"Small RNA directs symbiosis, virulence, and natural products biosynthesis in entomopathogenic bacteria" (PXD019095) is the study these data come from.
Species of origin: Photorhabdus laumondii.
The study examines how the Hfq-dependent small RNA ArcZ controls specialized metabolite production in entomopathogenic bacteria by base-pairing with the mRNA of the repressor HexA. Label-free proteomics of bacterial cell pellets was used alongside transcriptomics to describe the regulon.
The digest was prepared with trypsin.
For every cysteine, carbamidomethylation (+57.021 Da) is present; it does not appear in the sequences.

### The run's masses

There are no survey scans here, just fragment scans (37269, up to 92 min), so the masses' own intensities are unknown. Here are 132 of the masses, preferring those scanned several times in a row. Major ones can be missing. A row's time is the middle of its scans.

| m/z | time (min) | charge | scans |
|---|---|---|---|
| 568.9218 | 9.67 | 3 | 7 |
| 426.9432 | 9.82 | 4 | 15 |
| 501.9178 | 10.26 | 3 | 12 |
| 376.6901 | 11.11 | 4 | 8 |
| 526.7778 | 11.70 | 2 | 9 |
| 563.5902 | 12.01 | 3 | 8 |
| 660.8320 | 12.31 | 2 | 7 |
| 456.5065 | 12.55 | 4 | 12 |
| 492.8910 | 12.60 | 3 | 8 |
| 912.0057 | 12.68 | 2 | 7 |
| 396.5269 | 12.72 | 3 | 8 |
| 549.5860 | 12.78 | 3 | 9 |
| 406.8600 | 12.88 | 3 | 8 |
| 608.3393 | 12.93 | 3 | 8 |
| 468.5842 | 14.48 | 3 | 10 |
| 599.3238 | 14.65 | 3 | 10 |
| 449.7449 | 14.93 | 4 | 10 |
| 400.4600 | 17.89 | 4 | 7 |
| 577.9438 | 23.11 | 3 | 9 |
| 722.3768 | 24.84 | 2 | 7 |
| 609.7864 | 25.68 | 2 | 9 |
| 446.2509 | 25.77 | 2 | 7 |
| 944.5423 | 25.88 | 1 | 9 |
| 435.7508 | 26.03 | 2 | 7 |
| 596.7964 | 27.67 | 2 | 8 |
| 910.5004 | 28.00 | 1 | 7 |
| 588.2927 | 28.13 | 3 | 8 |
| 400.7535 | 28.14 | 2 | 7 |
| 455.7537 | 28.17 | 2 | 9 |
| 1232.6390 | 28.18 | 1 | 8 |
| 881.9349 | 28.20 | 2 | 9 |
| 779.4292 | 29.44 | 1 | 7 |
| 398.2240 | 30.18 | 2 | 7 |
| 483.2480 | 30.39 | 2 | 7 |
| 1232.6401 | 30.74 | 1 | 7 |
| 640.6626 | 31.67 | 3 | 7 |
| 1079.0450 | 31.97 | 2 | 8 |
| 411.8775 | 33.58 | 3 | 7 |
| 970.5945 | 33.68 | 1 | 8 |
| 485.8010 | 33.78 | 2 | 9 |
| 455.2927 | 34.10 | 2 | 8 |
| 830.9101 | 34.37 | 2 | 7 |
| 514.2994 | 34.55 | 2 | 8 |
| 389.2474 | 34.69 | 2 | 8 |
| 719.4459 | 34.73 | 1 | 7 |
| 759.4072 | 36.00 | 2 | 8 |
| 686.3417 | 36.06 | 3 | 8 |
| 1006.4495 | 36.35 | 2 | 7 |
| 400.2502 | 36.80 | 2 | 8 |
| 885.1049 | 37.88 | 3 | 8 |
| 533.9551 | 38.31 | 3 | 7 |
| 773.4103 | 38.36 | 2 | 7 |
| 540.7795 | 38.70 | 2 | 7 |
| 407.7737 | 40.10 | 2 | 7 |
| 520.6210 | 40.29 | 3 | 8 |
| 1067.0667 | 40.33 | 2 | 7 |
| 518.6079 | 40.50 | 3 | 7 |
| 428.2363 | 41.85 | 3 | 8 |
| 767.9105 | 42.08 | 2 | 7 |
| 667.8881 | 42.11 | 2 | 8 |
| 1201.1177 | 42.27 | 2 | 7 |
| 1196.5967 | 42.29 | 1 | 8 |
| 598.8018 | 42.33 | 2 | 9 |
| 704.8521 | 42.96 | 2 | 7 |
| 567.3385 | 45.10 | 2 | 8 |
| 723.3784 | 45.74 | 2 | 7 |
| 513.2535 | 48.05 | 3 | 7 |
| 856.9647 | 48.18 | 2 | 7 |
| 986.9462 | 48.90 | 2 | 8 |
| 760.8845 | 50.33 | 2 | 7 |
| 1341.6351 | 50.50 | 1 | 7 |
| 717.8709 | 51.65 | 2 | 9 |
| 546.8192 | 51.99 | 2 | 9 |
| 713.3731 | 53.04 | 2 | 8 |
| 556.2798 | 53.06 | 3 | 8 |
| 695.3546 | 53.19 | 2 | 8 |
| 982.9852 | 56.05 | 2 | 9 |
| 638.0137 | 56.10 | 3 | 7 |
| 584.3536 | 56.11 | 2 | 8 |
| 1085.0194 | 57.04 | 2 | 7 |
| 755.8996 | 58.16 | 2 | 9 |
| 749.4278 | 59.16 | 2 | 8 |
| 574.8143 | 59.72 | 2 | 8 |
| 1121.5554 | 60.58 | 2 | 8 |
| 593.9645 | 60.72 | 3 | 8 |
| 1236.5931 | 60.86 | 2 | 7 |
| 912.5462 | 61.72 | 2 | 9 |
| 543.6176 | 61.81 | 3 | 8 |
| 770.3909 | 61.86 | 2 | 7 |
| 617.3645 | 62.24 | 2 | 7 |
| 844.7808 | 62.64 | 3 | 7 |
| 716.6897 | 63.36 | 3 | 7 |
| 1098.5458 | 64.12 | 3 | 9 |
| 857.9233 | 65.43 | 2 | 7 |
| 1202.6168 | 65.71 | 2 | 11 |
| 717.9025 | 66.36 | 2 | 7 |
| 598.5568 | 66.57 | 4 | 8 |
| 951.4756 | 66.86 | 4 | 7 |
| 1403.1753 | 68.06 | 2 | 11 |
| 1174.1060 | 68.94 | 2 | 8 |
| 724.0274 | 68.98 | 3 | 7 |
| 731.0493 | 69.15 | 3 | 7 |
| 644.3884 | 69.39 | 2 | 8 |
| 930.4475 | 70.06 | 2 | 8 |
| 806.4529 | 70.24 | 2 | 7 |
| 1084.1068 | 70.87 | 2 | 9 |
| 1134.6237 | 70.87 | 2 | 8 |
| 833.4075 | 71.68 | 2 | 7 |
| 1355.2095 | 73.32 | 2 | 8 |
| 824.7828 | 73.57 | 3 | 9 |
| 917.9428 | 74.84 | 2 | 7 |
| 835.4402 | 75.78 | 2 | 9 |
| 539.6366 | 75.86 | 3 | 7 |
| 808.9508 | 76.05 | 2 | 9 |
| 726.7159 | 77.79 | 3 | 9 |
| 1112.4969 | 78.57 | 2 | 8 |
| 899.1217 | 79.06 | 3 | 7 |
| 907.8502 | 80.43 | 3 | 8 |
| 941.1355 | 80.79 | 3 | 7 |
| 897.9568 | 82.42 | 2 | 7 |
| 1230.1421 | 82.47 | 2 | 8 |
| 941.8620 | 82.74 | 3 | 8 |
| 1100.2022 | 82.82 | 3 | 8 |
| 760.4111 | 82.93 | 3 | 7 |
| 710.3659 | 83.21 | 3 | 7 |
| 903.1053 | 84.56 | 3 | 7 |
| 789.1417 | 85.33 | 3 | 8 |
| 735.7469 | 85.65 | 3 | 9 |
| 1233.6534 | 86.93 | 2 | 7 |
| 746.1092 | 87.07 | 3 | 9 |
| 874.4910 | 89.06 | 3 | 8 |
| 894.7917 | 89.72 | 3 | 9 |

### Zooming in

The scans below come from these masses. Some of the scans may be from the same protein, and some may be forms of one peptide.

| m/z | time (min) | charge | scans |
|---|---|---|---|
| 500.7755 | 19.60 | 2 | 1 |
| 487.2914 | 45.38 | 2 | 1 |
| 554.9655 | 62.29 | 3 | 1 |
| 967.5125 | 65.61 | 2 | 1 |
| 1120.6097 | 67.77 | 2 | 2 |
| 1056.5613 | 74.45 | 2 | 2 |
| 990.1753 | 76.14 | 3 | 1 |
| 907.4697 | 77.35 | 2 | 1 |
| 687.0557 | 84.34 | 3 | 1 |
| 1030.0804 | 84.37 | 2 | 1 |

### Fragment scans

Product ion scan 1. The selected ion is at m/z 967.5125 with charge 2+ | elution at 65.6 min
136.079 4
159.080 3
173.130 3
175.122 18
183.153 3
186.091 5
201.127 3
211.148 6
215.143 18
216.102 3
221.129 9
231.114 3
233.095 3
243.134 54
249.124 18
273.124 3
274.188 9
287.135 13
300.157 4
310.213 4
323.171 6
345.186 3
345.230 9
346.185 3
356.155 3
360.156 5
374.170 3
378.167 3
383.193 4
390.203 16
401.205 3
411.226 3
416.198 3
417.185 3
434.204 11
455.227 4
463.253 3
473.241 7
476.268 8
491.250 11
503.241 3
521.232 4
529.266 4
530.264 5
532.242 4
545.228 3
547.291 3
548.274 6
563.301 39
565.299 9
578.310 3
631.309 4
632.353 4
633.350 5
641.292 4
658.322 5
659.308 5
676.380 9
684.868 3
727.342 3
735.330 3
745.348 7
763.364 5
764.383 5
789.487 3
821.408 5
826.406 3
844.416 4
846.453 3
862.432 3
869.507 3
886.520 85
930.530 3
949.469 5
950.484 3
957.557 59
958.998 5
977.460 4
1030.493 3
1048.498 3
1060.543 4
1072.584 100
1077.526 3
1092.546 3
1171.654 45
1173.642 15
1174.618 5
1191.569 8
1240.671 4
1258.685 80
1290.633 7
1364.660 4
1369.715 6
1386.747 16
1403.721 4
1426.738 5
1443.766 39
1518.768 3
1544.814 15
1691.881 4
Fragment matches:
274.188	y2
476.268	y4
563.301	y5
676.380	y6
886.520	y8
957.557	y9
1072.584	y10
1171.654	y11
1258.685	y12
1386.747	y13
1443.766	y14
1544.814	y15
1691.881	y16
846.453	y16(2+)
243.134	b2
390.203	b3
491.250	b4
548.274	b5
763.364	b7
862.432	b8
977.460	b9
1048.498	b10
1240.671	y12-H2O
1369.715	y13-NH3
684.868	y13-H2O(2+)
1426.738	y14-NH3
473.241	b4-H2O
530.264	b5-H2O
658.322	b6-H2O
659.308	b6-NH3
745.348	b7-H2O
844.416	b8-H2O
1030.493	b10-H2O
463.253	a4
949.469	a9
958.998	precursor-NH3(2+)
159.080	internal-TG
173.130	internal-IS-CO
183.153	internal-PL-CO
186.091	internal-GQ
201.127	internal-IS
211.148	internal-PL
216.102	internal-QS
221.129	internal-FT-CO
231.114	internal-FT-H2O
249.124	internal-FT
273.124	internal-GQS
287.135	internal-TGQ
360.156	internal-EFT-H2O
374.170	internal-TGQS
378.167	internal-EFT
383.193	internal-VDAP
434.204	internal-FTGQ
950.484	a9 13C
Possible peptides: {"LEFTGQSVDAPLISMAVR": "good"}
From: Methionine import ATP-binding protein MetN (metN, Q7N8M2)

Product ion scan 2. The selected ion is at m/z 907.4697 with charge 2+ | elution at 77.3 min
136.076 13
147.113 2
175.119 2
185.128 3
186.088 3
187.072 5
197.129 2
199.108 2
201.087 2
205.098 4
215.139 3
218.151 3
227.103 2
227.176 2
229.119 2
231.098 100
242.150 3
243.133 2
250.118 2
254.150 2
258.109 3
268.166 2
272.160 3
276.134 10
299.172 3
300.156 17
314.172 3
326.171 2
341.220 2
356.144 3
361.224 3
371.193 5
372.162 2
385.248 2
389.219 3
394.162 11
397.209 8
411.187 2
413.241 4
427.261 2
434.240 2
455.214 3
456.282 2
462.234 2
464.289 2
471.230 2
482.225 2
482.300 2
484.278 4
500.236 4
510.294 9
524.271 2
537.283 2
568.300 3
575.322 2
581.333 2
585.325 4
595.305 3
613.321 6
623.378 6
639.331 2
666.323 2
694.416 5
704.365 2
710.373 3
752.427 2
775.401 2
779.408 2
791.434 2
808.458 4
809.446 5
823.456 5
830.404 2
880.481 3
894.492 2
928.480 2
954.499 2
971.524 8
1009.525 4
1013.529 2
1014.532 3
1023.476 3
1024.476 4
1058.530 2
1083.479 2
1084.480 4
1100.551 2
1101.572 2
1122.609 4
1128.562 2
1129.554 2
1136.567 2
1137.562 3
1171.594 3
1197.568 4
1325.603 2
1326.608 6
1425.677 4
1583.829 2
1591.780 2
Fragment matches:
231.098	y2
394.162	y3
187.072	b2
300.156	b3
413.241	b4
484.278	b5
613.321	b6
710.373	b7
809.446	b8
880.481	b9
1009.525	b10
1122.609	b11
1583.829	b15
595.305	b6-H2O
791.434	b8-H2O
272.160	a3
385.248	a4
456.282	a5
585.325	a6
185.128	internal-LA
186.088	internal-AN
197.129	internal-PV
199.108	internal-EP-CO
201.087	internal-AE
215.139	internal-EL-CO
227.103	internal-EP
227.176	internal-LL
243.133	internal-EL
268.166	internal-PVA
299.172	internal-LAN
314.172	internal-LAE
326.171	internal-EPV
397.209	internal-AEPV
427.261	internal-ELLA
462.234	internal-LANY
510.294	internal-PVAEI
623.378	internal-PVAEIL
136.076	immonium Y
Possible peptides: {"GELLAEPVAEILANYPD": "firm"}
From: Ribonuclease D (rnd, A0A6L9JI06)
Apparently also in the isolation window: FGALVELNCETDFVAK, 2+, precursor 906.94. Ions: y1 147.113, b2 205.098, y2 218.151, b3 276.134, b4 389.219, y4 464.289, y9 1083.479, y11 1325.603

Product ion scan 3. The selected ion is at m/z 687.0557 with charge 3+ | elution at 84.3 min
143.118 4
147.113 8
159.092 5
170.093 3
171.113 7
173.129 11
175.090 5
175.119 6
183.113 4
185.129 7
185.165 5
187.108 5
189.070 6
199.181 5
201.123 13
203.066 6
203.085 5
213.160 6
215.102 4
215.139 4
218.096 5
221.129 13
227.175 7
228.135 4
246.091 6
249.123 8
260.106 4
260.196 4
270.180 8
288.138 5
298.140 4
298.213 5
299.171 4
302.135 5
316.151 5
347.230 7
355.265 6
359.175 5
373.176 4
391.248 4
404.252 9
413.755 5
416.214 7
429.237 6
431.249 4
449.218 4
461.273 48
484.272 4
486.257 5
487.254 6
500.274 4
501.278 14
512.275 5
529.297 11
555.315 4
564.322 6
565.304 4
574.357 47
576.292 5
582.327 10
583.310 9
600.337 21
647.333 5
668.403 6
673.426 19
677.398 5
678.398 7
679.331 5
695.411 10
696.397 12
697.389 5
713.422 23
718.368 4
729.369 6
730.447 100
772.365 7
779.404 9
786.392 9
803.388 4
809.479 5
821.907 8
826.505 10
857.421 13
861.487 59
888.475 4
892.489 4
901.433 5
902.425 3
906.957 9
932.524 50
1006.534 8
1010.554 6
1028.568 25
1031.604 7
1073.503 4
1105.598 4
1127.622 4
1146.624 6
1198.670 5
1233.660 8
Fragment matches:
147.113	y1
260.196	y2
347.230	y3
404.252	y4
461.273	y5
574.357	y6
673.426	y7
730.447	y8
861.487	y9
431.249	y9(2+)
932.524	y10
1031.604	y11
1146.624	y12
1233.660	y13
201.123	b2
416.214	b4
529.297	b5
600.337	b6
713.422	b7
826.505	b8
1028.568	b10
1127.622	b11
1198.670	b12
565.304	y12-NH3(2+)
183.113	b2-H2O
512.275	b5-NH3
582.327	b6-H2O
583.310	b6-NH3
695.411	b7-H2O
696.397	b7-NH3
809.479	b8-NH3
1010.554	b10-H2O
173.129	a2
143.118	internal-VA-CO
171.113	internal-VA
175.090	internal-AM-CO
185.129	internal-LA
185.165	internal-VL-CO
187.108	internal-DV-CO
189.070	internal-MG
199.181	internal-LL-CO
203.066	internal-SD
203.085	internal-AM
213.160	internal-VL
215.102	internal-DV
227.175	internal-LL
228.135	internal-NL
260.106	internal-AMG
270.180	internal-GVL
288.138	internal-MGV
298.140	internal-LSD-H2O
298.213	internal-LAL
299.171	internal-NLA
302.135	internal-SDV
316.151	internal-LSD
359.175	internal-VAMG
373.176	internal-SDVA
429.237	internal-LLSD
697.389	b7-NH3 13C
Possible peptides: {"LSTNLALLSDVAMGVLGGSLK": "firm"}
From: Acyl-coenzyme A dehydrogenase (GPY51_14025, A0A6L9JM91)

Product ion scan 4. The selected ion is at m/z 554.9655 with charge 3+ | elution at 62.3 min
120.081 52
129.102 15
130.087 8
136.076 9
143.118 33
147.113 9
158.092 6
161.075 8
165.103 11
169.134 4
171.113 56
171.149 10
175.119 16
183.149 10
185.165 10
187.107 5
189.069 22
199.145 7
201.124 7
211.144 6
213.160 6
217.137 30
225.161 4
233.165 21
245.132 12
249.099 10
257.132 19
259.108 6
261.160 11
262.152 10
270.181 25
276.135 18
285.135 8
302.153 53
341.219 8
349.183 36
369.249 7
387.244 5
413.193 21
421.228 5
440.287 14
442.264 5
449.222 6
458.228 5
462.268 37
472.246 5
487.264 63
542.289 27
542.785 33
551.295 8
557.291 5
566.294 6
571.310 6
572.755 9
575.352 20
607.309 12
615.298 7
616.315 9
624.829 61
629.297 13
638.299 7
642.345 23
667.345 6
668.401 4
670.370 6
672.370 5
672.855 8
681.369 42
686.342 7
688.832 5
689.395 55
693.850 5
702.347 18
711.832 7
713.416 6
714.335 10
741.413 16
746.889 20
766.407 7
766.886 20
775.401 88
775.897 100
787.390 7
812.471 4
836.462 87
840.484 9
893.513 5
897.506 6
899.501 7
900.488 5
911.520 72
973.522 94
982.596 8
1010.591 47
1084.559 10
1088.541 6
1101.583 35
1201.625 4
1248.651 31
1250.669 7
Fragment matches:
175.119	y1
262.152	y2
349.183	y3
462.268	y4
575.352	y5
689.395	y6
836.462	y7
973.522	y8
487.264	y8(2+)
1101.583	y9
551.295	y9(2+)
1248.651	y10
624.829	y10(2+)
681.369	y11(2+)
746.889	y12(2+)
775.401	y13(2+)
171.113	b2
302.153	b3
1088.541	b9
1201.625	b10
158.092	y1-NH3
1084.559	y9-NH3
542.289	y9-H2O(2+)
542.785	y9-NH3(2+)
616.315	y10-NH3(2+)
672.855	y11-NH3(2+)
766.886	y13-NH3(2+)
143.118	a2
161.075	internal-GM-CO
189.069	internal-GM
201.124	internal-LS
217.137	internal-MI-CO
233.165	internal-IF-CO
245.132	internal-MI
261.160	internal-IF
276.135	internal-FQ
285.135	internal-HF
341.219	internal-NLL
413.193	internal-FQH
449.222	internal-GMIF
120.081	immonium F
775.897	y13(2+) 13C
Possible peptides: {"IGMIFQHFNLLSSR": "firm"}
From: Methionine import ATP-binding protein MetN (metN, Q7N8M2)

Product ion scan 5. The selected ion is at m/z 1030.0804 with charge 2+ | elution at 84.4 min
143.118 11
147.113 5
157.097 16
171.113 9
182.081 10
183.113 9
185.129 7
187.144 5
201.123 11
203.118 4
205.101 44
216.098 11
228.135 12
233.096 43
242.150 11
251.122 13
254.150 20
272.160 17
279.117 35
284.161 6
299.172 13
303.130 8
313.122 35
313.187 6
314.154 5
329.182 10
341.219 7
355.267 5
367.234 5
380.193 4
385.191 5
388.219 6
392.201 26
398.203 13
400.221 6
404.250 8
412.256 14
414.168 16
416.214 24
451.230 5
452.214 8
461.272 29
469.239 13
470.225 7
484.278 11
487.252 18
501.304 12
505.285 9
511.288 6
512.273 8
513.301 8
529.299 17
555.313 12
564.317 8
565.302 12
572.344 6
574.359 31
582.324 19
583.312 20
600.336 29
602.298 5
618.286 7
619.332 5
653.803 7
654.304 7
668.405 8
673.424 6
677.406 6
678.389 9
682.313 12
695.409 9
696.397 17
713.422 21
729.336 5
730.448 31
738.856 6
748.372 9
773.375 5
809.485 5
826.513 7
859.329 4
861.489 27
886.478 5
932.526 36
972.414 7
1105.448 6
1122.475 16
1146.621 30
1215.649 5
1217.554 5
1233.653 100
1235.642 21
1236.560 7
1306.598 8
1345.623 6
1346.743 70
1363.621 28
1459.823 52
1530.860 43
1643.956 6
The same neutral mass as scan 3, at another charge and at about the same time. The peaks in common include scan 3's y5, y6, y7, y8, y9, y10, y12 and y13.
Fragment matches:
147.113	y1
404.250	y4
461.272	y5
574.359	y6
673.424	y7
730.448	y8
861.489	y9
932.526	y10
1146.621	y12
1233.653	y13
1346.743	y14
1459.823	y15
1530.860	y16
1643.956	y17
201.123	b2
416.214	b4
529.299	b5
600.336	b6
713.422	b7
826.513	b8
565.302	y12-NH3(2+)
1215.649	y13-H2O
183.113	b2-H2O
284.161	b3-H2O
398.203	b4-H2O
511.288	b5-H2O
512.273	b5-NH3
582.324	b6-H2O
583.312	b6-NH3
695.409	b7-H2O
696.397	b7-NH3
809.485	b8-NH3
388.219	a4
501.304	a5
572.344	a6
143.118	internal-VA-CO
157.097	internal-GV
171.113	internal-VA
185.129	internal-LA
216.098	internal-TN
228.135	internal-NL
299.172	internal-NLA
303.130	internal-STN
329.182	internal-TNL
400.221	internal-TNLA
412.256	internal-NLAL
Possible peptides: {"LSTNLALLSDVAMGVLGGSLK": "firm"}
From: Acyl-coenzyme A dehydrogenase (GPY51_14025, A0A6L9JM91)
Apparently also in the isolation window: FMIINEDSDGIAGIAVTMY, 2+, precursor 1030.49. Ions: y1 182.081, b2 279.117, y2 313.122, b3 392.201, y3 414.168, b4 505.285, b5 619.332, b6 748.372, b10 1122.475, b12 1306.598, b13 1363.621

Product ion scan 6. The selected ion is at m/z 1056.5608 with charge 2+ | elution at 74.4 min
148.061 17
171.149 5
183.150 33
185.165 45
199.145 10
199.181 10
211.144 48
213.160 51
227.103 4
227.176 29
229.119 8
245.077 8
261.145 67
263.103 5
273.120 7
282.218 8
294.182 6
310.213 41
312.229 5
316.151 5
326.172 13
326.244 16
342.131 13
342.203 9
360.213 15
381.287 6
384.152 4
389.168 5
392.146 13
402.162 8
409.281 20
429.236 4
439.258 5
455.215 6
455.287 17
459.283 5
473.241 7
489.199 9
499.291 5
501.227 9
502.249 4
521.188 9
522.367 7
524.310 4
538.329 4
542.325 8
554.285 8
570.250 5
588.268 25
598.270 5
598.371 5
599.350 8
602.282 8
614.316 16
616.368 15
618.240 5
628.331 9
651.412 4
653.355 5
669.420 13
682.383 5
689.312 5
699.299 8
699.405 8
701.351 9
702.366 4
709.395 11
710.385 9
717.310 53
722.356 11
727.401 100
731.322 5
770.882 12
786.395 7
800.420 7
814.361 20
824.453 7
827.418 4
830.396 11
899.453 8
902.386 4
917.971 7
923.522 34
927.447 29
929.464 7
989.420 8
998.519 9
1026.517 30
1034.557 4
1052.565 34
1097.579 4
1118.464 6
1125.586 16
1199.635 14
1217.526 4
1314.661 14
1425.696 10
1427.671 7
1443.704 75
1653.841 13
Fragment matches:
148.061	y1
261.145	y2
360.213	y3
459.283	y4
669.420	y6
227.176	b2
326.244	b3
455.287	b4
542.325	b5
727.401	b7
824.453	b8
923.522	b9
1052.565	b10
1199.635	b11
1314.661	b12
1443.704	b13
1653.841	b15
342.203	y3-H2O
651.412	y6-H2O
524.310	b5-H2O
709.395	b7-H2O
1034.557	b10-H2O
1425.696	b13-H2O
199.181	a2
699.405	a7
273.120	internal-SGQ
310.213	internal-PLV
312.229	internal-LVV
316.151	internal-VES
326.172	internal-PVE
342.131	internal-DEP
392.146	internal-EFD
402.162	internal-ESGQ
409.281	internal-PLVV
429.236	internal-LVES
439.258	internal-EPLV
455.215	internal-DEPL
473.241	internal-PVEF
489.199	internal-FDEP
521.188	internal-EFDE
522.367	internal-PLVVI
588.268	internal-PVEFD
717.310	internal-PVEFDE
Possible peptides: {"ILVESGQPVEFDEPLVVIE": "firm"}
From: Biotin carboxyl carrier protein of acetyl-CoA carboxylase (accB, Q7N029)

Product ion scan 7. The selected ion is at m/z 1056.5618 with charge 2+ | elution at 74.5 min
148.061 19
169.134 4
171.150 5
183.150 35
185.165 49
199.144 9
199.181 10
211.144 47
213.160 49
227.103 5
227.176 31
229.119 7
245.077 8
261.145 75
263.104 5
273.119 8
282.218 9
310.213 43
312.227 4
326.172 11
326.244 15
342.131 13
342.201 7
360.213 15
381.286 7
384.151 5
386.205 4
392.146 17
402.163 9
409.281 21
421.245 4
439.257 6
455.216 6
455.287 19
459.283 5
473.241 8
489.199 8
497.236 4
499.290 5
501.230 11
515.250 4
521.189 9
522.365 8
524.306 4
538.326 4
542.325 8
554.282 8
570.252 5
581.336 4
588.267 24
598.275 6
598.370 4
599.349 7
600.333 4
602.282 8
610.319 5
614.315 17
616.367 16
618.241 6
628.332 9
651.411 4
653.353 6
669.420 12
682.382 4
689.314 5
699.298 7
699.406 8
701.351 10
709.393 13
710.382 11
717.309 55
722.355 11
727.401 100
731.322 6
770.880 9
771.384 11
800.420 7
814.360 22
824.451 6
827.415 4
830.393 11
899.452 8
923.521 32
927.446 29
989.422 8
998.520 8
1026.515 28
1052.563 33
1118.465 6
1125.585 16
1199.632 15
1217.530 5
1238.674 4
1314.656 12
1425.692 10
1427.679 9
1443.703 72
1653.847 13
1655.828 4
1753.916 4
The same precursor as scan 6 and at about the same time. Recurring here: that scan's b12, b13, b15, y1, y2, y3, y4 and y6.
Fragment matches:
148.061	y1
261.145	y2
360.213	y3
459.283	y4
669.420	y6
227.176	b2
326.244	b3
455.287	b4
542.325	b5
727.401	b7
824.451	b8
923.521	b9
1052.563	b10
1199.632	b11
1314.656	b12
1443.703	b13
1653.847	b15
342.201	y3-H2O
651.411	y6-H2O
524.306	b5-H2O
581.336	b6-H2O
709.393	b7-H2O
1425.692	b13-H2O
199.181	a2
699.406	a7
273.119	internal-SGQ
310.213	internal-PLV
312.227	internal-LVV
326.172	internal-PVE
342.131	internal-DEP
392.146	internal-EFD
402.163	internal-ESGQ
409.281	internal-PLVV
439.257	internal-EPLV
455.216	internal-DEPL
473.241	internal-PVEF
489.199	internal-FDEP
521.189	internal-EFDE
522.365	internal-PLVVI
588.267	internal-PVEFD
717.309	internal-PVEFDE
Possible peptides: {"ILVESGQPVEFDEPLVVIE": "firm"}
From: Biotin carboxyl carrier protein of acetyl-CoA carboxylase (accB, Q7N029)

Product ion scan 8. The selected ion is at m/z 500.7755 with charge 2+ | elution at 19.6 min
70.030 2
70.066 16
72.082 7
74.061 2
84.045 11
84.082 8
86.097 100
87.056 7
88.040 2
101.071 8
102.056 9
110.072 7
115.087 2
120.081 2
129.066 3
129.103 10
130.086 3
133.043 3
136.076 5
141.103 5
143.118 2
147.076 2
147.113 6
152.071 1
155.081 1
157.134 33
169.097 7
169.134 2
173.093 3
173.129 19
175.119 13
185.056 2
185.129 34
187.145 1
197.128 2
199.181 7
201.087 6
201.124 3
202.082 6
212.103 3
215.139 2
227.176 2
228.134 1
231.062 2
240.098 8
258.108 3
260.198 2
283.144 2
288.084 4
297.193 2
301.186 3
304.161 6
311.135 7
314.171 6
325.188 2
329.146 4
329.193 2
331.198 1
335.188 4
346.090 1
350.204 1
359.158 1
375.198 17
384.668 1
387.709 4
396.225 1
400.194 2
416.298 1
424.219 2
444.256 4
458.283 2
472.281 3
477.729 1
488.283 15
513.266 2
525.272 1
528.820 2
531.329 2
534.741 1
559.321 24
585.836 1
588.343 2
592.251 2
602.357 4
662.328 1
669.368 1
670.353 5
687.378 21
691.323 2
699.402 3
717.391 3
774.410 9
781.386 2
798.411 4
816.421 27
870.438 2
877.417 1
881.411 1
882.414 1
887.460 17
Fragment matches:
175.119	y1
304.161	y2
375.198	y3
488.283	y4
559.321	y5
687.378	y6
816.421	y7
887.460	y8
185.129	b2
314.171	b3
513.266	b5
669.368	y6-H2O
670.353	y6-NH3
335.188	y6-H2O(2+)
798.411	y7-H2O
870.438	y8-NH3
424.219	b4-H2O
157.134	a2
173.093	internal-AE-CO
201.087	internal-AE
240.098	internal-EQ-H2O
258.108	internal-EQ
311.135	internal-AEQ-H2O
329.146	internal-AEQ
84.045	immonium E-H2O
86.097	immonium L/I
101.071	immonium Q
102.056	immonium E
Possible peptides: {"LAEQALAER": "firm"}
From: Acyl-coenzyme A dehydrogenase (GPY51_14025, A0A6L9JM91)

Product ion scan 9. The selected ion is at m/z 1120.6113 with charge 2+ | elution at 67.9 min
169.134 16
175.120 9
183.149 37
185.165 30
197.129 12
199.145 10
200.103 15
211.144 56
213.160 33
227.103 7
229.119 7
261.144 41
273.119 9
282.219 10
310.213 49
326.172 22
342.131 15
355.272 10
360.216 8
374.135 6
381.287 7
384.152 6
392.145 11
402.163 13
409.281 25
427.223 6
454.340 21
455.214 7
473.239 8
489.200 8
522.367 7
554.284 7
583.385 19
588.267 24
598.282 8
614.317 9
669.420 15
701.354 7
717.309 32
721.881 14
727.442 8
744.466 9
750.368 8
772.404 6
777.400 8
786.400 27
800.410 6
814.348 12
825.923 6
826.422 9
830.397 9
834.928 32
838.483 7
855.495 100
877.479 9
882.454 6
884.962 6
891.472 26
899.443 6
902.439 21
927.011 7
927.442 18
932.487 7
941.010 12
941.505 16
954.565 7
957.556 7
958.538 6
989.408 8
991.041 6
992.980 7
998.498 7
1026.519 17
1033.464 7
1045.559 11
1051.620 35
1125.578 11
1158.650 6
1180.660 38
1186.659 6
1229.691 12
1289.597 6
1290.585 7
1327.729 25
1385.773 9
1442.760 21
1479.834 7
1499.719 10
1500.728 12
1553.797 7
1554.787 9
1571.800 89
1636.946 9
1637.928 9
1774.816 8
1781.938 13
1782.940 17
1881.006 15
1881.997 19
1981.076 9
Compared with scan 7, the neutral mass is about 128.10 Da heavier. Recurring here: that scan's y2, y3 and y6. Moved by the same mass: scan 7's b2 to 355.272 (b3 here), b3 to 454.340 (b4 here), b4 to 583.385 (b5 here), b7 to 855.495 (b8 here), b9 to 1051.620 (b10 here).
Fragment matches:
261.144	y2
360.216	y3
669.420	y6
355.272	b3
454.340	b4
583.385	b5
727.442	b7
855.495	b8
1051.620	b10
1180.660	b11
1327.729	b12
1442.760	b13
721.881	b13(2+)
1571.800	b14
786.400	b14(2+)
834.928	b15(2+)
1781.938	b16
891.472	b16(2+)
1881.006	b17
941.010	b17(2+)
1553.797	b14-H2O
1554.787	b14-NH3
777.400	b14-H2O(2+)
825.923	b15-H2O(2+)
826.422	b15-NH3(2+)
932.487	b17-NH3(2+)
169.134	internal-PV-CO
183.149	internal-PL-CO
185.165	internal-LV-CO
197.129	internal-PV
199.145	internal-VV
211.144	internal-PL
213.160	internal-LV
227.103	internal-EP
229.119	internal-VE
273.119	internal-SGQ
310.213	internal-PLV
326.172	internal-PVE
342.131	internal-DEP
374.135	internal-EFD-H2O
392.145	internal-EFD
402.163	internal-ESGQ
409.281	internal-PLVV
455.214	internal-DEPL
473.239	internal-PVEF
489.200	internal-FDEP
522.367	internal-PLVVI
588.267	internal-PVEFD
717.309	internal-PVEFDE
941.505	b17(2+) 13C
1782.940	b16 13C
1881.997	b17 13C
Possible peptides: {"KILVESGQPVEFDEPLVVIE": "firm"}
From: Biotin carboxyl carrier protein of acetyl-CoA carboxylase (accB, Q7N029)

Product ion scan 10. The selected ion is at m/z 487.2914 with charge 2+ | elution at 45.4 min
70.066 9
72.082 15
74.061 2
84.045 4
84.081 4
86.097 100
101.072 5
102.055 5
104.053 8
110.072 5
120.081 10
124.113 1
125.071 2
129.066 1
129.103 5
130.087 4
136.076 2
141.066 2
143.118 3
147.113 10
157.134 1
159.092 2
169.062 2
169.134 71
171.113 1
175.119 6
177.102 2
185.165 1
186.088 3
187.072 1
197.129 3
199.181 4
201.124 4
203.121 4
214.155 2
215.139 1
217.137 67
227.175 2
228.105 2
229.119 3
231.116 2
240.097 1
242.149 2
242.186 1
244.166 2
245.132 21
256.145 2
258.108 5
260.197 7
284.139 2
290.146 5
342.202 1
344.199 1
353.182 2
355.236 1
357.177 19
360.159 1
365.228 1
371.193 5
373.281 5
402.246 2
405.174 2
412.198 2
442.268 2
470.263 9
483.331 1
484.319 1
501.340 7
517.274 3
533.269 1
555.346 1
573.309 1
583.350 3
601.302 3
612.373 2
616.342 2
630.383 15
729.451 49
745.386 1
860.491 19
Fragment matches:
147.113	y1
260.197	y2
373.281	y3
501.340	y4
630.383	y5
729.451	y6
365.228	y6(2+)
860.491	y7
245.132	b2
344.199	b3
601.302	b5
129.103	y1-H2O
130.087	y1-NH3
242.186	y2-H2O
483.331	y4-H2O
612.373	y5-H2O
217.137	a2
573.309	a5
199.181	internal-IL-CO
201.124	internal-VE-CO
203.121	internal-MV-CO
214.155	internal-QI-CO
227.175	internal-IL
229.119	internal-VE
231.116	internal-MV
240.097	internal-EQ-H2O
242.149	internal-QI
258.108	internal-EQ
353.182	internal-EQI-H2O
355.236	internal-QIL
357.177	internal-VEQ
360.159	internal-MVE
371.193	internal-EQI
470.263	internal-VEQI
72.082	immonium V
84.045	immonium E-H2O
84.081	immonium K-NH3
86.097	immonium L/I
101.072	immonium Q
102.055	immonium E
104.053	immonium M
Possible peptides: {"LMVEQILK": "firm"}
From: UDP-glucose 4-epimerase (galE, A0A6L9JKI8)

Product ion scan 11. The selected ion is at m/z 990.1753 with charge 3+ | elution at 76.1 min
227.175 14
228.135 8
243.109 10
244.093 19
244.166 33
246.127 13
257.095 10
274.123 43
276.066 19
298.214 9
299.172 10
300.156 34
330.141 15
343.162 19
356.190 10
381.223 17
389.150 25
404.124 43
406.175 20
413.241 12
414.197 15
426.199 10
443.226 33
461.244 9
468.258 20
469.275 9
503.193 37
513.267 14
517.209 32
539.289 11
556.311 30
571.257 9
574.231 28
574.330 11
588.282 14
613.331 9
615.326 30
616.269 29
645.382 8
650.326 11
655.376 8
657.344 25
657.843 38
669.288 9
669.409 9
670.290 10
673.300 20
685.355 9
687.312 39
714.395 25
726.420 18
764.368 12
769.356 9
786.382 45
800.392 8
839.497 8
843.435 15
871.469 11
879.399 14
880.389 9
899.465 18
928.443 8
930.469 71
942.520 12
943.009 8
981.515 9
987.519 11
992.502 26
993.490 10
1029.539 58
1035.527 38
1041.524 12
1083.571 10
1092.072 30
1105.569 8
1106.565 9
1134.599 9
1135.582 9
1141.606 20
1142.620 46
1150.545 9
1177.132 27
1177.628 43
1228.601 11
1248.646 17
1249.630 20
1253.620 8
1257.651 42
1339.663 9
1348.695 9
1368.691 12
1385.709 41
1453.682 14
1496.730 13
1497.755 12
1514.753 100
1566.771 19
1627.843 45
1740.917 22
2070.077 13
Fragment matches:
244.166	y2
381.223	y3
468.258	y4
615.326	y5
714.395	y6
843.435	y7
930.469	y8
1029.539	y9
1142.620	y10
1257.651	y11
1385.709	y12
1514.753	y13
1627.843	y14
1740.917	y15
1035.527	y19(2+)
1092.072	y20(2+)
1141.606	y21(2+)
1177.132	y22(2+)
274.123	b2
389.150	b3
517.209	b4
687.312	b6
786.382	b7
899.465	b8
1228.601	b12
1368.691	y12-NH3
1496.730	y13-H2O
670.290	b6-NH3
769.356	b7-NH3
246.127	a2
871.469	a8
227.175	internal-LI
228.135	internal-QV
243.109	internal-GGQ
244.093	internal-DQ
276.066	internal-CD
299.172	internal-QVA
330.141	internal-SGGQ
343.162	internal-DQV
356.190	internal-GGQL
404.124	internal-CDQ
414.197	internal-DQVA
503.193	internal-CDQV
1177.628	y22(2+) 13C
1497.755	y13-H2O 13C
Possible peptides: {"ICDQVAVISGGQLIEQDIVSEVFSHPK": "firm"}
From: Methionine import ATP-binding protein MetN (metN, Q7N8M2)

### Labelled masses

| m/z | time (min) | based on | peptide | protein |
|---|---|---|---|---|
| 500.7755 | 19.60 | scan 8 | LAEQALAER | Acyl-coenzyme A dehydrogenase (A0A6L9JM91) |
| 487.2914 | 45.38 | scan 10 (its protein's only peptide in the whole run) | LMVEQILK | galE (rests on one peptide) |
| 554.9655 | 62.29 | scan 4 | IGMIFQHFNLLSSR | metN |
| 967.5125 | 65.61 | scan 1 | LEFTGQSVDAPLISMAVR | metN |
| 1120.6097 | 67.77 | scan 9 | KILVESGQPVEFDEPLVVIE | accB |
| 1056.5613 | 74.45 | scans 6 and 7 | ILVESGQPVEFDEPLVVIE | accB |
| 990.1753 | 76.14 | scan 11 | ICDQVAVISGGQLIEQDIVSEVFSHPK | metN |
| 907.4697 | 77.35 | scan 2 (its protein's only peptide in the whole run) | GELLAEPVAEILANYPD | rnd (rests on one peptide) |
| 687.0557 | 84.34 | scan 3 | LSTNLALLSDVAMGVLGGSLK | Acyl-coenzyme A dehydrogenase (A0A6L9JM91) |
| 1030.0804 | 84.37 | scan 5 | LSTNLALLSDVAMGVLGGSLK | Acyl-coenzyme A dehydrogenase (A0A6L9JM91) |

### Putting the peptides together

- Scans 1, 4 and 11: 3 peptides of Methionine import ATP-binding protein MetN (metN, Q7N8M2). These scans cover residues 84-97, 207-233 and 271-288 of its 343 residues.
- Scans 3, 5 and 8: 2 peptides of Acyl-coenzyme A dehydrogenase (GPY51_14025, A0A6L9JM91). These scans cover residues 582-602 and 758-766 of its 811 residues.
- Scans 6, 7 and 9: 2 peptides of Biotin carboxyl carrier protein of acetyl-CoA carboxylase (accB, Q7N029). These scans cover residues 137-156 of its 156 residues.